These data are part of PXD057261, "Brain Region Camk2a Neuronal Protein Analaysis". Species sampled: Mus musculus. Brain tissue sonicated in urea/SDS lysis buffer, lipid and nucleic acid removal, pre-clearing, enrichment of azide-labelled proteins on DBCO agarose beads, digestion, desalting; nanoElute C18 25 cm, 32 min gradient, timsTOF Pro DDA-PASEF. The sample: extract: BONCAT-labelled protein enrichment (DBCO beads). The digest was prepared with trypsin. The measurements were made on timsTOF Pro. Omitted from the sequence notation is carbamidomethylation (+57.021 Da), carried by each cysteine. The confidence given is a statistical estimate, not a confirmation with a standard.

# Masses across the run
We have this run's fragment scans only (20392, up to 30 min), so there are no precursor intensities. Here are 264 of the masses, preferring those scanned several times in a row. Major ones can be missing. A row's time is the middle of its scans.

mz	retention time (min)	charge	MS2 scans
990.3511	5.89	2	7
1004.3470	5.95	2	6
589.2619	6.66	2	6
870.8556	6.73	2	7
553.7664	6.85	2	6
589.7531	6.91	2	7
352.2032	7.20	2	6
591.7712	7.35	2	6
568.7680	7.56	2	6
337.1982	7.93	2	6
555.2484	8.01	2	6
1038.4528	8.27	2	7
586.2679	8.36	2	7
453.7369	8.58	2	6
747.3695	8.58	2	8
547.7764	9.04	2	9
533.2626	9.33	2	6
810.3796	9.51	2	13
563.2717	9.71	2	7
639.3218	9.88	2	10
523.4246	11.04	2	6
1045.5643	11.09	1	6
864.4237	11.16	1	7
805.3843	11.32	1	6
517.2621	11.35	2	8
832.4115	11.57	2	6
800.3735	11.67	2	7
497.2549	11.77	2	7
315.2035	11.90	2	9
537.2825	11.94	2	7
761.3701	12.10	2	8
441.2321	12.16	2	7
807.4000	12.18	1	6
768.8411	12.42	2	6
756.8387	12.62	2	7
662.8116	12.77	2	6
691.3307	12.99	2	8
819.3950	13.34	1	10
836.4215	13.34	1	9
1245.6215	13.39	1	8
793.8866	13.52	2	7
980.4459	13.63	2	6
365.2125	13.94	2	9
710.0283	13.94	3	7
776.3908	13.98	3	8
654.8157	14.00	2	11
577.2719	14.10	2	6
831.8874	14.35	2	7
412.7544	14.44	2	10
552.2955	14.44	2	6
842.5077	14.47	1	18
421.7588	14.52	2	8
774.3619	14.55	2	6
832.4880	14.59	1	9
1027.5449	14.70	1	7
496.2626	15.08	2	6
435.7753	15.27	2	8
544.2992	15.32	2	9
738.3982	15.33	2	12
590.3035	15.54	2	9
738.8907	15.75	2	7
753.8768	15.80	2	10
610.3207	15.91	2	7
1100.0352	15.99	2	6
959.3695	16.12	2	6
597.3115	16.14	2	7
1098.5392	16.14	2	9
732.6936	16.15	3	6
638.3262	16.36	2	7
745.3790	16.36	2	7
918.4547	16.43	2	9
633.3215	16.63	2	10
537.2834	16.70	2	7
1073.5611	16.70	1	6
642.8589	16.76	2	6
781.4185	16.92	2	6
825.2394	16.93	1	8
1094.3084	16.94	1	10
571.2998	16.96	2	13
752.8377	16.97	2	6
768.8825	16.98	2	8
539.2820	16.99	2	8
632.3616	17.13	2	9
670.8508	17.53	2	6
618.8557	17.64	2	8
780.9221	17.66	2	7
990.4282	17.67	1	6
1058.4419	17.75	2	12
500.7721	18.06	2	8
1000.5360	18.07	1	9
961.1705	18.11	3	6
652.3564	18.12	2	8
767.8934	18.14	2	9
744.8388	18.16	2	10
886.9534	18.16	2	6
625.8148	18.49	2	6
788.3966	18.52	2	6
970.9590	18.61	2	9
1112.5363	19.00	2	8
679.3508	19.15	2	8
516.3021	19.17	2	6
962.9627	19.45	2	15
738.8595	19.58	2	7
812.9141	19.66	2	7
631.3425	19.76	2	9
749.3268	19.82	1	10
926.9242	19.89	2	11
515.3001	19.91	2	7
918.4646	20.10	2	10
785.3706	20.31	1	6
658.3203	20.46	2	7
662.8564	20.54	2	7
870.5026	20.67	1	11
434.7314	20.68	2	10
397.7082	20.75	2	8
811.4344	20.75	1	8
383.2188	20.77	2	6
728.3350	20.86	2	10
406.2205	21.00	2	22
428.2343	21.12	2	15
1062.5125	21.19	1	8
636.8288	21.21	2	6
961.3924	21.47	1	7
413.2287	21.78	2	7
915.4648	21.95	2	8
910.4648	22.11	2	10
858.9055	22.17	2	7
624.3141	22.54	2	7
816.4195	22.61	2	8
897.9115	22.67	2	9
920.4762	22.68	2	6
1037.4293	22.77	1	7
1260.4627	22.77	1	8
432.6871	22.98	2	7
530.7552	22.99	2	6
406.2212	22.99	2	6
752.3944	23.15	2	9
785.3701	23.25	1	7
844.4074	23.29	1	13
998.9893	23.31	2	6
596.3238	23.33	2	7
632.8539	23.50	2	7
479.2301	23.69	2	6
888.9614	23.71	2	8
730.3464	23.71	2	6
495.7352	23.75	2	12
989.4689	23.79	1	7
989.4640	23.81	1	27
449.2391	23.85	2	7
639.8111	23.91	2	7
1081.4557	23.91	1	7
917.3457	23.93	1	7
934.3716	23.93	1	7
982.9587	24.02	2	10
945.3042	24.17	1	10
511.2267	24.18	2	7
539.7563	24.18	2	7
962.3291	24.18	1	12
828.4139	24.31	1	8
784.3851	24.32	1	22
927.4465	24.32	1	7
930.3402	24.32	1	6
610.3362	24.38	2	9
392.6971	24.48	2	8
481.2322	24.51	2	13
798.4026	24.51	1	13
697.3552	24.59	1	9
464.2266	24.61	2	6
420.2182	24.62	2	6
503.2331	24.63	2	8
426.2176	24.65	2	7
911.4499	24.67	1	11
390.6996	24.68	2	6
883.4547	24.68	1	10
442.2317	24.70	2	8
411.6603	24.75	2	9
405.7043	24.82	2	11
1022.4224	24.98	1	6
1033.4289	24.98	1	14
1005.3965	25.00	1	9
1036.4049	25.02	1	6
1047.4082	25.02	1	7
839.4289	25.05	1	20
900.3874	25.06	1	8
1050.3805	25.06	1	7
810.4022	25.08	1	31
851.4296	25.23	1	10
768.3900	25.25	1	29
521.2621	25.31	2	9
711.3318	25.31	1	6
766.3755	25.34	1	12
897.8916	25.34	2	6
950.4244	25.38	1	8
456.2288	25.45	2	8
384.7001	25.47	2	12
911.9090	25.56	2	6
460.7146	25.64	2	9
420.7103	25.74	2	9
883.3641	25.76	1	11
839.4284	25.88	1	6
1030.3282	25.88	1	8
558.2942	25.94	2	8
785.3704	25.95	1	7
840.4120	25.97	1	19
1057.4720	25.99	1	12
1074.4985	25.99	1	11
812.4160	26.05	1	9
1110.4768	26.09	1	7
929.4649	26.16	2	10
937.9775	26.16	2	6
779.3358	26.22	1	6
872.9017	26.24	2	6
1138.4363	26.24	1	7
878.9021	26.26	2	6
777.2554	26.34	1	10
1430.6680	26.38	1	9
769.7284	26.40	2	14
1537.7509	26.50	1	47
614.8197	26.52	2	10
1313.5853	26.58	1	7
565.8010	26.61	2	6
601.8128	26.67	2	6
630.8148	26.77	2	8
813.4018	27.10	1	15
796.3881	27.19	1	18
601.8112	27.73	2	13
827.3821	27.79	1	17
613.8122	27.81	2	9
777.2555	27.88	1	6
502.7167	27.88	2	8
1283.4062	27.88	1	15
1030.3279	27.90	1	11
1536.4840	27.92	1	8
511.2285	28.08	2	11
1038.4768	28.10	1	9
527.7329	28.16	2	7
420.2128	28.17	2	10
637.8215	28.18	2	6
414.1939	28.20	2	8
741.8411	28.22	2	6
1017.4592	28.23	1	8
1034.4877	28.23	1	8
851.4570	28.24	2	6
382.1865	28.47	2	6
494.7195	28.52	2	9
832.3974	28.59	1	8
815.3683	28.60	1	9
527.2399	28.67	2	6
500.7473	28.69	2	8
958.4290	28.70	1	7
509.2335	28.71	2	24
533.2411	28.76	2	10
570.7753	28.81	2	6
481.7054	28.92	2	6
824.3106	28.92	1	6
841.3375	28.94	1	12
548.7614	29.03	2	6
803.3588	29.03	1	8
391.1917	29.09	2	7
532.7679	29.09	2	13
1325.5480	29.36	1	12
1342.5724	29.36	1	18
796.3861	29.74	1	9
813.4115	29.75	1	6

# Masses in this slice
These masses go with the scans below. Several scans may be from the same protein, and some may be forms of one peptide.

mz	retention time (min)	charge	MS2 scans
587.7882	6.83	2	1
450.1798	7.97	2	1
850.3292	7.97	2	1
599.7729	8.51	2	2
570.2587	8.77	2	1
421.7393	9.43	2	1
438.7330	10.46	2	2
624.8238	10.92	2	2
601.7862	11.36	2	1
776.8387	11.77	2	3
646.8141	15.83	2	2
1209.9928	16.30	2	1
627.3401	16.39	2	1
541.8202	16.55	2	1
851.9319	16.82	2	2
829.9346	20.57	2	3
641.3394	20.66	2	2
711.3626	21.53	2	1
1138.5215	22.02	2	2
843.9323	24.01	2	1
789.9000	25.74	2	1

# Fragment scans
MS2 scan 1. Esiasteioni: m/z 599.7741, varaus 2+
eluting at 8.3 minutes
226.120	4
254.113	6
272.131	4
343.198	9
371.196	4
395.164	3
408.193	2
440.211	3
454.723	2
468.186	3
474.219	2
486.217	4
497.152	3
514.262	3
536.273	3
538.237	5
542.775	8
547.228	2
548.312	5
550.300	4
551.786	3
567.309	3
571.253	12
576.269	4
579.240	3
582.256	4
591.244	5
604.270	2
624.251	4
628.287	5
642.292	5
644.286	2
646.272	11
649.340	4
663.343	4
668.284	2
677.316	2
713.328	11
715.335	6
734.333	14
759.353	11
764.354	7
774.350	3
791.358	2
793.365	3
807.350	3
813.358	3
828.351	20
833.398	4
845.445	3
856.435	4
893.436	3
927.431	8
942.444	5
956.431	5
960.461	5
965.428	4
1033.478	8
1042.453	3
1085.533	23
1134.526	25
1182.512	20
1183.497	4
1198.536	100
Peptide: [Formyl]-KDVDAAYM[Oxidation]NK (confidence 0.85); else K[Formyl]DVDAAYM[Oxidation]NK (confidence 0.05)
Fragment ions (best match): 254.113 b2-H2O+, 343.198 a3+, 371.196 b3+, 408.193 y3+, 486.217 b4+, 571.253 y4+, 628.287 b6+, 642.292 y5+, 713.328 y6+, 764.354 y7-CH4SO+, 791.358 b7+, 828.351 y7+, 927.431 y8+, 1042.453 y9+, 1198.536 precursor+

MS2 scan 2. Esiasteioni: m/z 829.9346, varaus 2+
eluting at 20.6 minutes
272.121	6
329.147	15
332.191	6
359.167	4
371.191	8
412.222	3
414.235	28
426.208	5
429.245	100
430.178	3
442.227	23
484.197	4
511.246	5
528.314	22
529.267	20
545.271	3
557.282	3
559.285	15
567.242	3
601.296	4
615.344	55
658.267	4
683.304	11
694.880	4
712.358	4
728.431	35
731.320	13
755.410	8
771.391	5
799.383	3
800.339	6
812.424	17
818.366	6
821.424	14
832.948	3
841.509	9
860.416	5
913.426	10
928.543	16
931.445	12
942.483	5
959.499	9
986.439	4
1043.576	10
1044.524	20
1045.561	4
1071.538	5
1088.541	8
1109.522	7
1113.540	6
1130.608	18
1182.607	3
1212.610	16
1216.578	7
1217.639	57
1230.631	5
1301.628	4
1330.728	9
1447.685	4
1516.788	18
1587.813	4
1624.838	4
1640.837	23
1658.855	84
Peptide: AAEGISSDSLLSVPGQK (confidence 0.99)
Fragment ions: 272.121 b3+, 329.147 b4+, 332.191 y3+, 371.191 internal-AEGI, 412.222 y4-NH3+, 414.235 a5+, 429.245 y4+, 442.227 b5+, 511.246 b6-H2O+, 528.314 y5+, 529.267 b6+, 557.282 y11-NH3++, 615.344 y6+, 728.431 y7+, 731.320 b8+, 800.339 b9-H2O+, 818.366 b9+, 821.424 precursor-NH3++, 841.509 y8+, 913.426 b10-H2O+, 928.543 y9+, 931.445 b10+, 1043.576 y10+, 1044.524 b11+, 1113.540 b12-H2O+, 1130.608 y11+, 1212.610 b13-H2O+, 1217.639 y12+, 1230.631 b13+, 1330.728 y13+, 1516.788 y15+, 1587.813 y16+, 1658.855 precursor+

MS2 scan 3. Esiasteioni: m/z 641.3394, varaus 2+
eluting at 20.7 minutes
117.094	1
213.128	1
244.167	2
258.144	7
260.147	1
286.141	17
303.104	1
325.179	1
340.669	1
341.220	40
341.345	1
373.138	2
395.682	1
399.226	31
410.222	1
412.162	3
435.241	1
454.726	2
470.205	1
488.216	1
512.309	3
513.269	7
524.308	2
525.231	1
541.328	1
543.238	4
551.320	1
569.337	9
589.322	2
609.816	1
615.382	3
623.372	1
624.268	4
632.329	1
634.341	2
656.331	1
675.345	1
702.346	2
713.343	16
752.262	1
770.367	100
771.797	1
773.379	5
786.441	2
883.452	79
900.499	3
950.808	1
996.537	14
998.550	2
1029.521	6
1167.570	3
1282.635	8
Peptide: [Formyl]-SGIIIGAEGDPPK (confidence 0.80); else something else (confidence 0.20)
Fragment ions: 244.167 y2+, 258.144 a3+, 286.141 b3+, 341.220 y3+, 373.138 internal-AEGD, 399.226 b4+, 512.309 b5+, 513.269 y5+, 551.320 b6-H2O+, 569.337 b6+, 632.329 precursor-H2O++, 713.343 y7+, 770.367 y8+, 883.452 y9+, 996.537 y10+

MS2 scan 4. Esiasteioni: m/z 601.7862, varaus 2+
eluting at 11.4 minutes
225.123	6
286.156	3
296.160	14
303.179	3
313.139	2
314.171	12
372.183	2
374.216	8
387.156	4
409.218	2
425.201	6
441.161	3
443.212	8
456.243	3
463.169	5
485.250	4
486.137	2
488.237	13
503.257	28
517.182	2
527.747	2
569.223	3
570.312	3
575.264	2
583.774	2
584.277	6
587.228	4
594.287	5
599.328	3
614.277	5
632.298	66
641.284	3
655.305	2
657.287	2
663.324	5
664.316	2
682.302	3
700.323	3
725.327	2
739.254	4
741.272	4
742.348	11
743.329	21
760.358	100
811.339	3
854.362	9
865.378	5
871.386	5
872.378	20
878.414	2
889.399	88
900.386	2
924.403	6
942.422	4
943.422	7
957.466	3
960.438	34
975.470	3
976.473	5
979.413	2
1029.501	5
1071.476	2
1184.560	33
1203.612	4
Peptide: [Formyl]-ITAEQEEAQR (confidence 0.80); else IT[Formyl]AEQEEAQR (confidence 0.05)
Fragment ions (best match): 225.123 b2-H2O+, 286.156 y2-NH3+, 296.160 b3-H2O+, 303.179 y2+, 314.171 b3+, 374.216 y3+, 425.201 b4-H2O+, 443.212 b4+, 485.250 y4-H2O+, 503.257 y4+, 632.298 y5+, 682.302 b6-H2O+, 700.323 b6+, 742.348 y6-H2O+, 743.329 y6-NH3+, 760.358 y6+, 811.339 b7-H2O+, 871.386 y7-H2O+, 872.378 y7-NH3+, 889.399 y7+, 900.386 b8+, 942.422 y8-H2O+, 943.422 y8-NH3+, 960.438 y8+

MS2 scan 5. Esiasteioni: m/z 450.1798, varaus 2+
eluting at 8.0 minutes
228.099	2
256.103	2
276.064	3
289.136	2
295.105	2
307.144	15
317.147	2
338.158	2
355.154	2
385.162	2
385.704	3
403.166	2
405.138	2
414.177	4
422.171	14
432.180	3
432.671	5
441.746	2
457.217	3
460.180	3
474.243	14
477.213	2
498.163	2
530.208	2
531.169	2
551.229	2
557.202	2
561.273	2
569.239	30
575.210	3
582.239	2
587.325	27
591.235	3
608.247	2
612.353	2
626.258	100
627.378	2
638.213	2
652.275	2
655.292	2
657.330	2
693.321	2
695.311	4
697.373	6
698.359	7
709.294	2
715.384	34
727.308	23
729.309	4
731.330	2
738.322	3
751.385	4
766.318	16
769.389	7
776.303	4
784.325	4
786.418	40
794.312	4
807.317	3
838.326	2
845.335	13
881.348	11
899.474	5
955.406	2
Peptide: DGTGFDCK (confidence 0.99)
Fragment ions: 276.064 internal-DC, 307.144 y2+, 355.154 y6-H2O++, 422.171 y3+, 460.180 b5-H2O+, 551.229 y4-H2O+, 569.239 y4+, 575.210 b6-H2O+, 608.247 y5-H2O+, 626.258 y5+, 709.294 y6-H2O+, 727.308 y6+, 766.318 y7-H2O+, 784.325 y7+
Probable second peptide in the scan: IAQLQNGR (2+), giving 474.243 y4+, 587.325 y5+, 715.384 y6+, 786.418 y7+

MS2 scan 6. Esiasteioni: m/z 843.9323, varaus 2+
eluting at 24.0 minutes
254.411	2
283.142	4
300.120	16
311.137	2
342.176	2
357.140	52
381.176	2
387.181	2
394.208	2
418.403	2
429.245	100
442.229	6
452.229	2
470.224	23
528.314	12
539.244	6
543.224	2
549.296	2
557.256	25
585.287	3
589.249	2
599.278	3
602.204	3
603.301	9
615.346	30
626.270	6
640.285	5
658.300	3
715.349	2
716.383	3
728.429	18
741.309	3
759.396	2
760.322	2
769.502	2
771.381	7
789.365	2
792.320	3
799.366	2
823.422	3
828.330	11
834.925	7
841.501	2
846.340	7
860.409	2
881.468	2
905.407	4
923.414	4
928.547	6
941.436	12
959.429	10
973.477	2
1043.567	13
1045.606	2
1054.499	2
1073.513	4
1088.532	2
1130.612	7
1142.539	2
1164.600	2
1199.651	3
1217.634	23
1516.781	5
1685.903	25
Compared with scan 2, the neutral mass is about 28.00 Da heavier. Shared peaks include that scan's y5+, y6+, y7+, y9+, y10+, y11+, y12+ and y15+. Moved by the same mass: that scan's b3+ to 300.120, b4+ to 357.140, b5+ to 470.224, b6+ to 557.256, b10+ to 959.429.
Peptide: [Formyl]-AAEGISSDSLLSVPGQK (confidence 0.90)
Fragment ions: 283.142 internal-PGQ, 300.120 b3+, 357.140 b4+, 429.245 y4+, 442.229 a5+, 470.224 b5+, 528.314 y5+, 539.244 b6-H2O+, 557.256 b6+, 615.346 y6+, 728.429 y7+, 741.309 b8-H2O+, 828.330 b9-H2O+, 834.925 precursor-H2O++, 846.340 b9+, 928.547 y9+, 959.429 b10+, 1043.567 y10+, 1054.499 b11-H2O+, 1130.612 y11+, 1217.634 y12+, 1516.781 y15+

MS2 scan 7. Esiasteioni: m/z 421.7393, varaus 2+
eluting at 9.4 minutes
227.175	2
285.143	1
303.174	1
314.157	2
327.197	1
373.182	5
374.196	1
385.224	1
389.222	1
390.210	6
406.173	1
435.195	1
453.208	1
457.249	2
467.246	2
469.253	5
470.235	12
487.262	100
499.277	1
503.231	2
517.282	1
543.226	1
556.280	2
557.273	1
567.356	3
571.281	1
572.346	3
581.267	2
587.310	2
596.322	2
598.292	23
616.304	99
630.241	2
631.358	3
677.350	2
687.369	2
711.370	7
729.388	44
Peptide: LLEPSQR (confidence 0.95)
Fragment ions: 227.175 b2+, 303.174 y2+, 373.182 y3-NH3+, 390.210 y3+, 469.253 y4-H2O+, 470.235 y4-NH3+, 487.262 y4+, 598.292 y5-H2O+, 616.304 y5+, 729.388 y6+

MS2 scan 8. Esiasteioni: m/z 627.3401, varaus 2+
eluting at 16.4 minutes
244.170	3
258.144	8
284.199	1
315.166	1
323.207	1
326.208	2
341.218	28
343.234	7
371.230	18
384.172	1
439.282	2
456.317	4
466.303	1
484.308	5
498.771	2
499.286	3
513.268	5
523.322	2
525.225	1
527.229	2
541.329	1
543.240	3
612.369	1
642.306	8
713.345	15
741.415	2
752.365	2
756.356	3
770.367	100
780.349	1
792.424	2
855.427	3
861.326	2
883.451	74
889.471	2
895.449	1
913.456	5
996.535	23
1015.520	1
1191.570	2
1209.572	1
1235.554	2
Peptide: SGIIIGAEGDPPK (confidence 0.99)
Fragment ions: 244.170 y2+, 258.144 b3+, 284.199 internal-GII, 323.207 y3-H2O+, 341.218 y3+, 343.234 a4+, 371.230 b4+, 456.317 a5+, 466.303 b5-H2O+, 484.308 b5+, 498.771 y10++, 513.268 y5+, 523.322 b6-H2O+, 541.329 b6+, 612.369 b7+, 642.306 y6+, 713.345 y7+, 741.415 b8+, 752.365 y8-H2O+, 770.367 y8+, 883.451 y9+, 895.449 b10-H2O+, 913.456 b10+, 996.535 y10+

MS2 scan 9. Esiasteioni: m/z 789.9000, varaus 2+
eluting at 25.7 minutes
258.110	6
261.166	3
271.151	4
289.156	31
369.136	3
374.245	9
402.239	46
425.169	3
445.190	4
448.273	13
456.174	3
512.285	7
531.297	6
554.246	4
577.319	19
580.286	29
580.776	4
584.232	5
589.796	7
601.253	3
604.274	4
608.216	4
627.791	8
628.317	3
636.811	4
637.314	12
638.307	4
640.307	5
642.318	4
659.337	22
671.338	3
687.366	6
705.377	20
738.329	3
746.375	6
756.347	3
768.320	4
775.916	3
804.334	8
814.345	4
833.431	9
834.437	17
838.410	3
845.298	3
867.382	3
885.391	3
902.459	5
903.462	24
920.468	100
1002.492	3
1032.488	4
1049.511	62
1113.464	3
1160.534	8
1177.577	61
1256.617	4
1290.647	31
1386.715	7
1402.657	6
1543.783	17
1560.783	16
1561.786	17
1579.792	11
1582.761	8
Peptide: [Formyl]-FLLQESQQETTVK (confidence 0.85); else something else (confidence 0.15)
Fragment ions: 258.110 internal-QE, 289.156 b2+, 374.245 a3+, 402.239 b3+, 448.273 y4+, 512.285 b4-H2O+, 577.319 y5+, 580.286 y10-H2O++, 580.776 y10-NH3++, 637.314 y11-NH3++, 642.318 b5-NH3+, 659.337 b5+, 687.366 y6-H2O+, 705.377 y6+, 746.375 b6+, 833.431 y7+, 902.459 y8-H2O+, 920.468 y8+, 1002.492 b8+, 1032.488 y9-NH3+, 1049.511 y9+, 1160.534 y10-NH3+, 1177.577 y10+, 1290.647 y11+, 1386.715 y12-NH3+

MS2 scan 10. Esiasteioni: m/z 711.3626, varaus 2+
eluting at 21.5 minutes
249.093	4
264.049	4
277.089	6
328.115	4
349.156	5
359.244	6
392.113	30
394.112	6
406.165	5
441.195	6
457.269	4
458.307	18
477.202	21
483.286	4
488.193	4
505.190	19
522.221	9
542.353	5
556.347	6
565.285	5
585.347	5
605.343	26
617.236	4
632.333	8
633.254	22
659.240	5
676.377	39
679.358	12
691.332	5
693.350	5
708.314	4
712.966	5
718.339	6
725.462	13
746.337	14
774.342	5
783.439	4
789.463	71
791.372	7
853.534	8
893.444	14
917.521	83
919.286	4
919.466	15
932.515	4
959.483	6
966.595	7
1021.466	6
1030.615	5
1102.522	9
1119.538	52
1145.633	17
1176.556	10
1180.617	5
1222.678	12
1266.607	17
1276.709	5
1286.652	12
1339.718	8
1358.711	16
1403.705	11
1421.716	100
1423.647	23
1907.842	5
Peptide: M[Oxidation]EDIQLAM[Oxidation]VIAR (confidence 0.99)
Fragment ions: 249.093 a2+, 277.089 b2+, 328.115 b3-CH4SO+, 359.244 y3+, 392.113 b3+, 441.195 b4-CH4SO+, 458.307 y4+, 477.202 a4+, 505.190 b4+, 605.343 y5+, 633.254 b5+, 676.377 y6+, 679.358 precursor-CH4SO++, 718.339 a6+, 725.462 y7-CH4SO+, 746.337 b6+, 789.463 y7+, 917.521 y8+, 1030.615 y9+, 1145.633 y10+, 1176.556 b10+, 1421.716 precursor+

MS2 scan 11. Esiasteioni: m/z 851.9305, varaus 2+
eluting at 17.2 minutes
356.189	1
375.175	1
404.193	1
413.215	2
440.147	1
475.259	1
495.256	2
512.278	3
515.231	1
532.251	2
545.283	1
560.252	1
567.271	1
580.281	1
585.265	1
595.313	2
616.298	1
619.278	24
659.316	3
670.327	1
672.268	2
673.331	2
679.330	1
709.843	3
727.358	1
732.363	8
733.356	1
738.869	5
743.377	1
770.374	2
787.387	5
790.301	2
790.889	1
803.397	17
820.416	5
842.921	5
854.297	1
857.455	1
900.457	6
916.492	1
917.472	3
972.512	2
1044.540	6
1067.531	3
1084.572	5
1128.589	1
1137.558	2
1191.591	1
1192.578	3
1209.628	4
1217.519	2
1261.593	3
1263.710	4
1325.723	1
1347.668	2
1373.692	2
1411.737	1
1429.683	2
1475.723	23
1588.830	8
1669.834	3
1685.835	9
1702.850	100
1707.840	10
Peptide: NIGAGVM[Oxidation]QIAISQDNR (confidence 0.99)
Fragment ions: 356.189 b4+, 404.193 y3+, 413.215 b5+, 495.256 b6-NH3+, 512.278 b6+, 515.231 y4-NH3+, 532.251 y4+, 619.278 y5+, 659.316 b7+, 709.843 y13++, 732.363 y6+, 787.387 b8+, 803.397 y7+, 842.921 precursor-H2O++, 900.457 b9+, 916.492 y8+, 1044.540 y9+, 1084.572 b11+, 1191.591 y10+, 1347.668 y12+, 1475.723 y14+, 1588.830 y15+, 1702.850 precursor+

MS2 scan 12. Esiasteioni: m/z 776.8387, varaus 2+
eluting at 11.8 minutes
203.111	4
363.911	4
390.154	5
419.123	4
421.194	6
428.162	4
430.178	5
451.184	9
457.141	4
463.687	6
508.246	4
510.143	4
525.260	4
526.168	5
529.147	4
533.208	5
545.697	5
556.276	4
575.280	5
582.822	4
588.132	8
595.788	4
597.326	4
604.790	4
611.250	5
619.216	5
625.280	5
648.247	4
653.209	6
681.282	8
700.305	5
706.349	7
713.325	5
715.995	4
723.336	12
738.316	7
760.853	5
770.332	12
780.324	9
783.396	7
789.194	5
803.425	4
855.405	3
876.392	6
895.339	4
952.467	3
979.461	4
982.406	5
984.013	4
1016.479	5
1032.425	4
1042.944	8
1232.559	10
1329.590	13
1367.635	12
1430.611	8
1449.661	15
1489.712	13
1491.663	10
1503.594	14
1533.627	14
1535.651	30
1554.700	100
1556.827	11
Peptide: no peptide assigned

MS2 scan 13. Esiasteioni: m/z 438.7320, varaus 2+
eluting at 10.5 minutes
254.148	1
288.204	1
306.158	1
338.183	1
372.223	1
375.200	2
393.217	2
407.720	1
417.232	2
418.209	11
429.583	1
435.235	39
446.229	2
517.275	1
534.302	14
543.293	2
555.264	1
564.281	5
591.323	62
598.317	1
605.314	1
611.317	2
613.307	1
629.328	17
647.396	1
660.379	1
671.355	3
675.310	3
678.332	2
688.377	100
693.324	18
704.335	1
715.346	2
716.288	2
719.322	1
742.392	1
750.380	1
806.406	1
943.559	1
Peptide: STPGVPYR (confidence 0.99)
Fragment ions: 254.148 internal-PGV, 338.183 y2+, 418.209 y3-NH3+, 435.235 y3+, 517.275 y4-NH3+, 534.302 y4+, 591.323 y5+, 671.355 y6-NH3+, 688.377 y6+

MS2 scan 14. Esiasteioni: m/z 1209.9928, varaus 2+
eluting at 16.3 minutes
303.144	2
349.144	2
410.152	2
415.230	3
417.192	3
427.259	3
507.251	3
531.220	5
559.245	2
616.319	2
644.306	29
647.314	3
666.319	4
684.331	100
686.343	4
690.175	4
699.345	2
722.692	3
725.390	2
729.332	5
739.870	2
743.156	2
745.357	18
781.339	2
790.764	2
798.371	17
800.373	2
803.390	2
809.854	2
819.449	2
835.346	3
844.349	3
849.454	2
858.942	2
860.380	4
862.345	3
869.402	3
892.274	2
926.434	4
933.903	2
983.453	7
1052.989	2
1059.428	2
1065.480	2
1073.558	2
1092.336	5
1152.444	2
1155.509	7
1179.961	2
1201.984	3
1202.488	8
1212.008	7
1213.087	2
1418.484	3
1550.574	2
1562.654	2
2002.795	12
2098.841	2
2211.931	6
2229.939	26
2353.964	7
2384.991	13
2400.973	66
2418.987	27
Peptide: [Acetyl]-M[Oxidation]LNNLTDCEDGDGGANPGDGNPK (confidence 0.99)
Fragment ions: 415.230 y4+, 531.220 b4+, 644.306 b5+, 666.319 y7-H2O+, 684.331 y7+, 745.357 b6+, 781.339 y8-NH3+, 798.371 y8+, 860.380 b7+, 869.402 y9+, 926.434 y10+, 983.453 y11+, 1155.509 y13+, 1550.574 b14+, 2002.795 y20+, 2098.841 y21-H2O+, 2211.931 y22-H2O+, 2229.939 y22+, 2418.987 precursor+

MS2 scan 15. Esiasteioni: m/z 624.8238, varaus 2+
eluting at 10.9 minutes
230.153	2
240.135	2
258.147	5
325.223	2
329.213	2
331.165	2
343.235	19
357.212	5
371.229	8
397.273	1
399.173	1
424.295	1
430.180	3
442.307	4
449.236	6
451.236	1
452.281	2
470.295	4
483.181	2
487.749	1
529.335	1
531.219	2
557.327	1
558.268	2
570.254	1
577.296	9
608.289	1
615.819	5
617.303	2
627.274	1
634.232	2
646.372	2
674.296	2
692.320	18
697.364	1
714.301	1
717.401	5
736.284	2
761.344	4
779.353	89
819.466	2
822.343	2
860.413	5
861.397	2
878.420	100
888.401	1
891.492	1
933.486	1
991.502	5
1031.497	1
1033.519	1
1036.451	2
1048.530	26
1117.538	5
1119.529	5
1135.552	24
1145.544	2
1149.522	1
Peptide: LSGIVSDQTNSK (confidence 0.99)
Fragment ions: 230.153 a3+, 240.135 b3-H2O+, 258.147 b3+, 331.165 y3-NH3+, 343.235 a4+, 357.212 internal-SGIV, 371.229 b4+, 449.236 y4+, 452.281 b5-H2O+, 470.295 b5+, 487.749 y9-NH3++, 529.335 a6+, 557.327 b6+, 577.296 y5+, 615.819 precursor-H2O++, 692.320 y6+, 761.344 y7-H2O+, 779.353 y7+, 860.413 y8-H2O+, 861.397 y8-NH3+, 878.420 y8+, 991.502 y9+, 1031.497 y10-NH3+, 1048.530 y10+, 1117.538 y11-H2O+, 1135.552 y11+

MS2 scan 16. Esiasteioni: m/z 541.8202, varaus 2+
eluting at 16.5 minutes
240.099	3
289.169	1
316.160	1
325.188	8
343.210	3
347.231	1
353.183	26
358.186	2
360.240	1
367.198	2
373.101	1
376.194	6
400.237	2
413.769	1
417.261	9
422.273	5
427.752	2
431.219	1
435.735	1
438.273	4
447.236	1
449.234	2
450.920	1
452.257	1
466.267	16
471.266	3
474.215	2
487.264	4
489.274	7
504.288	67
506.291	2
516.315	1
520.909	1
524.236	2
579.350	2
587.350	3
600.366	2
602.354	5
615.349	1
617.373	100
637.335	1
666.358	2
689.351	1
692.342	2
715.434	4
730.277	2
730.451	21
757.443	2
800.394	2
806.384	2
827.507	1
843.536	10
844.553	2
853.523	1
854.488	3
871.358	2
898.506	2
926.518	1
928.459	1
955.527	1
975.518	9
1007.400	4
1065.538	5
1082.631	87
Peptide: [Gln->pyro-Glu]-QQLLISGGRK (confidence 0.99)
Fragment ions: 240.099 b2+, 325.188 a3+, 343.210 y3-NH3+, 353.183 b3+, 358.186 internal-SGGR, 360.240 y3+, 400.237 y4-NH3+, 413.769 y8-NH3++, 417.261 y4+, 422.273 y8++, 438.273 a4+, 449.234 b4-NH3+, 466.267 b4+, 487.264 y5-NH3+, 504.288 y5+, 579.350 b5+, 617.373 y6+, 730.451 y7+, 843.536 y8+, 1082.631 precursor+

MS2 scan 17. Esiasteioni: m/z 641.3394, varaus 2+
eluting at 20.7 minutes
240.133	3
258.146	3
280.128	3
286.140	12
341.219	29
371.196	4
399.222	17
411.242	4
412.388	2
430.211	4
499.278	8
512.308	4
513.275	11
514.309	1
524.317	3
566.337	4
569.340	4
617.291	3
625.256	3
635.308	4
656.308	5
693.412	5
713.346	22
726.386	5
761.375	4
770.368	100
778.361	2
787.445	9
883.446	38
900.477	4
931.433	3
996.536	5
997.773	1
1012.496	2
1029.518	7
Against scan 8, this peptide measures about 28.00 Da heavier. Recurring here: scan 8's y3+, y7+, y8+, y9+ and y10+. Shifted by that mass: scan 8's b3+ to 286.140, b4+ to 399.222, b5+ to 512.308.
Peptide: [Formyl]-SGIIIGAEGDPPK (confidence 0.80); else something else (confidence 0.20)
Fragment ions: 258.146 a3+, 286.140 b3+, 341.219 y3+, 399.222 b4+, 512.308 b5+, 713.346 y7+, 770.368 y8+, 883.446 y9+, 996.536 y10+

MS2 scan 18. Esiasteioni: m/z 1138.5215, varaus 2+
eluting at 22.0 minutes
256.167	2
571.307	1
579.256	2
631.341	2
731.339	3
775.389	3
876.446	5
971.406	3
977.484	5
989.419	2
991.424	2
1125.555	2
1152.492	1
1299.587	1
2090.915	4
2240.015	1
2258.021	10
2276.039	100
Peptide: ALALDSCEEYFTTGSAEGNIK (confidence 0.90)
Fragment ions: 256.167 b3+, 571.307 b6+, 631.341 y6+, 731.339 b7+, 775.389 y8+, 876.446 y9+, 971.406 b9-H2O+, 977.484 y10+, 989.419 b9+, 1152.492 b10+, 2276.039 precursor+

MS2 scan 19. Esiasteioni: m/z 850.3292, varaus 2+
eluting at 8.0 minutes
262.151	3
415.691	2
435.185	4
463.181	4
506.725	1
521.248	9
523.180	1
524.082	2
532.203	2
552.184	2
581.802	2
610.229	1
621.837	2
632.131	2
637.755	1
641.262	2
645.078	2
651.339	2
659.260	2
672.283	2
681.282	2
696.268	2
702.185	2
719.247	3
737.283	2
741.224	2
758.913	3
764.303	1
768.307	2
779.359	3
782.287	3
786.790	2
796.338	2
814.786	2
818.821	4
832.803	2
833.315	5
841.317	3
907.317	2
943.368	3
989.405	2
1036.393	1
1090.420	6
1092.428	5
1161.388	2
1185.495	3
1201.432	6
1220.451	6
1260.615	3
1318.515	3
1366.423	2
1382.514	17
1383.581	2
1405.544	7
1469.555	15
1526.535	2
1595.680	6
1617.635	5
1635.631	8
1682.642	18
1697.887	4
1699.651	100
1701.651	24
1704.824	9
Peptide: ETSYEMM[Dioxidation]M[Oxidation]QCVSR (confidence 0.45); else ETSYEM[Oxidation]M[Dioxidation]MQCVSR (confidence 0.30); else ETSYEM[Oxidation]MM[Dioxidation]QCVSR (confidence 0.15)
Fragment ions (best match): 262.151 y2+, 463.181 b4-H2O+, 521.248 y4+, 610.229 b5+, 796.338 y6+, 841.317 precursor-H2O++, 1090.420 y8+, 1161.388 b9-H2O+, 1201.432 y9-H2O+, 1318.515 y10-CH4SO+, 1382.514 y10+, 1405.544 y11-CH4SO+, 1469.555 y11+

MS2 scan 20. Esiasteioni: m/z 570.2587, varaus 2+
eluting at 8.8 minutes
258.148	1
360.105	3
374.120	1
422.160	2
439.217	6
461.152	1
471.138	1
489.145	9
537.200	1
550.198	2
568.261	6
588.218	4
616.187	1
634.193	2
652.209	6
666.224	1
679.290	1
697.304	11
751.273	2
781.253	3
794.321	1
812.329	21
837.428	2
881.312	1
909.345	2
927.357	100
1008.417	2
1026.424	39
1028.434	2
Peptide: IVDDEEYEK (confidence 0.98)
Fragment ions: 360.105 internal-DDE, 374.120 internal-DEE, 439.217 y3+, 489.145 internal-DDEE, 568.261 y4+, 679.290 y5-H2O+, 697.304 y5+, 794.321 y6-H2O+, 812.329 y6+, 909.345 y7-H2O+, 927.357 y7+, 1008.417 y8-H2O+, 1026.424 y8+

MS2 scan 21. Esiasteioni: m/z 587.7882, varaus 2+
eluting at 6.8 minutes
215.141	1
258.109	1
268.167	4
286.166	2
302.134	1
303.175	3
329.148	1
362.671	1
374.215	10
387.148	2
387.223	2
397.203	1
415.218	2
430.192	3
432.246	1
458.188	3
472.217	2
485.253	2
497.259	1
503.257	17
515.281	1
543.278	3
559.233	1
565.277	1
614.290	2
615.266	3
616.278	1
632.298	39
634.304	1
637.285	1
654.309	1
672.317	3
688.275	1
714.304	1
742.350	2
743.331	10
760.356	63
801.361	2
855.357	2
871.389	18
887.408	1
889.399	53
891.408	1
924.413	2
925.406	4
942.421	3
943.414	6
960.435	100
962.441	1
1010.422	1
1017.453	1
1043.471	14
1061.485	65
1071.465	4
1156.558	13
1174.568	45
Peptide: ITAEQEEAQR (confidence 0.99)
Fragment ions: 215.141 b2+, 258.109 internal-EQ, 268.167 b3-H2O+, 302.134 internal-TAE, 303.175 y2+, 374.215 y3+, 387.148 internal-EQE, 387.223 a4+, 397.203 b4-H2O+, 415.218 b4+, 430.192 internal-TAEQ, 458.188 internal-AEQE, 503.257 y4+, 515.281 a5+, 543.278 b5+, 614.290 y5-H2O+, 615.266 y5-NH3+, 632.298 y5+, 654.309 b6-H2O+, 672.317 b6+, 742.350 y6-H2O+, 743.331 y6-NH3+, 760.356 y6+, 801.361 b7+, 871.389 y7-H2O+, 889.399 y7+, 942.421 y8-H2O+, 943.414 y8-NH3+, 960.435 y8+, 1043.471 y9-H2O+, 1061.485 y9+, 1174.568 precursor+

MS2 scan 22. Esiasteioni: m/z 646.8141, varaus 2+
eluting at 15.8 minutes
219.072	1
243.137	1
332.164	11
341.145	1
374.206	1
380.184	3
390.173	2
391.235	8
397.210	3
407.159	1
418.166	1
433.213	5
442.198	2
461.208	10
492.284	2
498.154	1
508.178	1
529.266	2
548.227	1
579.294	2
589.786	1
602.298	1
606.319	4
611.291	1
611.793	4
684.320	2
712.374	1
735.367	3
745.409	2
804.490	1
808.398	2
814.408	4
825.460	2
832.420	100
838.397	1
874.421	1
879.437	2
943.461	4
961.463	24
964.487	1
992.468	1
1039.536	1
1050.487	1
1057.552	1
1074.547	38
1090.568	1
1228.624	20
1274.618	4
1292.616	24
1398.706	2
Peptide: AM[Oxidation]LEPENTPFK (confidence 0.99)
Fragment ions: 332.164 b3+, 341.145 internal-PEN, 374.206 y3-NH3+, 391.235 y3+, 397.210 b4-CH4SO+, 433.213 a4+, 461.208 b4+, 492.284 y4+, 529.266 y9-NH3++, 579.294 y10-CH4SO++, 606.319 y5+, 611.291 y10++, 735.367 y6+, 814.408 y7-H2O+, 832.420 y7+, 838.397 b8-CH4SO+, 943.461 y8-H2O+, 961.463 y8+, 1074.547 y9+, 1292.616 precursor+

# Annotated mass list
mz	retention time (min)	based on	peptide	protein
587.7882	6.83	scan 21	ITAEQEEAQR	Slc8a2
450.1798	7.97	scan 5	DGTGFDCK	Dmxl2
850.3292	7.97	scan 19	ETSYEMM[Dioxidation]M[Oxidation]QCVSR (site uncertain)	Mtch1
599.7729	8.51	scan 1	[Formyl]-KDVDAAYM[Oxidation]NK (site uncertain)	Krt5 (or a close relative), a contaminant
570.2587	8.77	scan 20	IVDDEEYEK	Slc8a2
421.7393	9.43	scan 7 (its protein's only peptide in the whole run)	LLEPSQR	Zkscan16 (rests on one peptide)
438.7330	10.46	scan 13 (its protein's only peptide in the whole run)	STPGVPYR	Nipal3 (rests on one peptide)
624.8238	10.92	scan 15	LSGIVSDQTNSK	Dmxl2
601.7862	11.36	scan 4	[Formyl]-ITAEQEEAQR (site uncertain)	Slc8a2
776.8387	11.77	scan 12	unlabelled	-
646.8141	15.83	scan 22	AM[Oxidation]LEPENTPFK	Dmxl2
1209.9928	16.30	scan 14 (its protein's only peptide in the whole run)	[Acetyl]-M[Oxidation]LNNLTDCEDGDGGANPGDGNPK	Slc12a5 (or a close relative) (rests on one peptide)
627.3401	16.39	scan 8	SGIIIGAEGDPPK	Slc8a2
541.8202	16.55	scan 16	[Gln->pyro-Glu]-QQLLISGGRK	Dmxl2
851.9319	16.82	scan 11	NIGAGVM[Oxidation]QIAISQDNR	Dmxl2
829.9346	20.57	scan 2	AAEGISSDSLLSVPGQK	Dmxl2
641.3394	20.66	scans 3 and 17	[Formyl]-SGIIIGAEGDPPK (uncertain)	Slc8a2, if the peptide is right
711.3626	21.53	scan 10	M[Oxidation]EDIQLAM[Oxidation]VIAR	Dmxl2
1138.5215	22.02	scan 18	ALALDSCEEYFTTGSAEGNIK	Dmxl2
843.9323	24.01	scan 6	[Formyl]-AAEGISSDSLLSVPGQK	Dmxl2
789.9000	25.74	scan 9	[Formyl]-FLLQESQQETTVK	Dmxl2

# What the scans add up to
- Scans 2, 5, 6, 9, 10, 11, 15, 16, 18 and 22: 9 peptides of DmX-like protein 2 (Dmxl2, Q8BPN8). These scans cover residues 925-941, 1198-1209, 1744-1755, 1781-1788, 2176-2188, 2588-2598, 2908-2917, 2943-2963 and 2988-3003 of its 3032 residues.
- Scans 4, 8, 20 and 21: 3 peptides of Sodium/calcium exchanger 2 (Slc8a2, Q8K596). These scans cover residues 266-278, 595-603 and 635-644 of its 921 residues. Scans 3 and 17 may belong here too.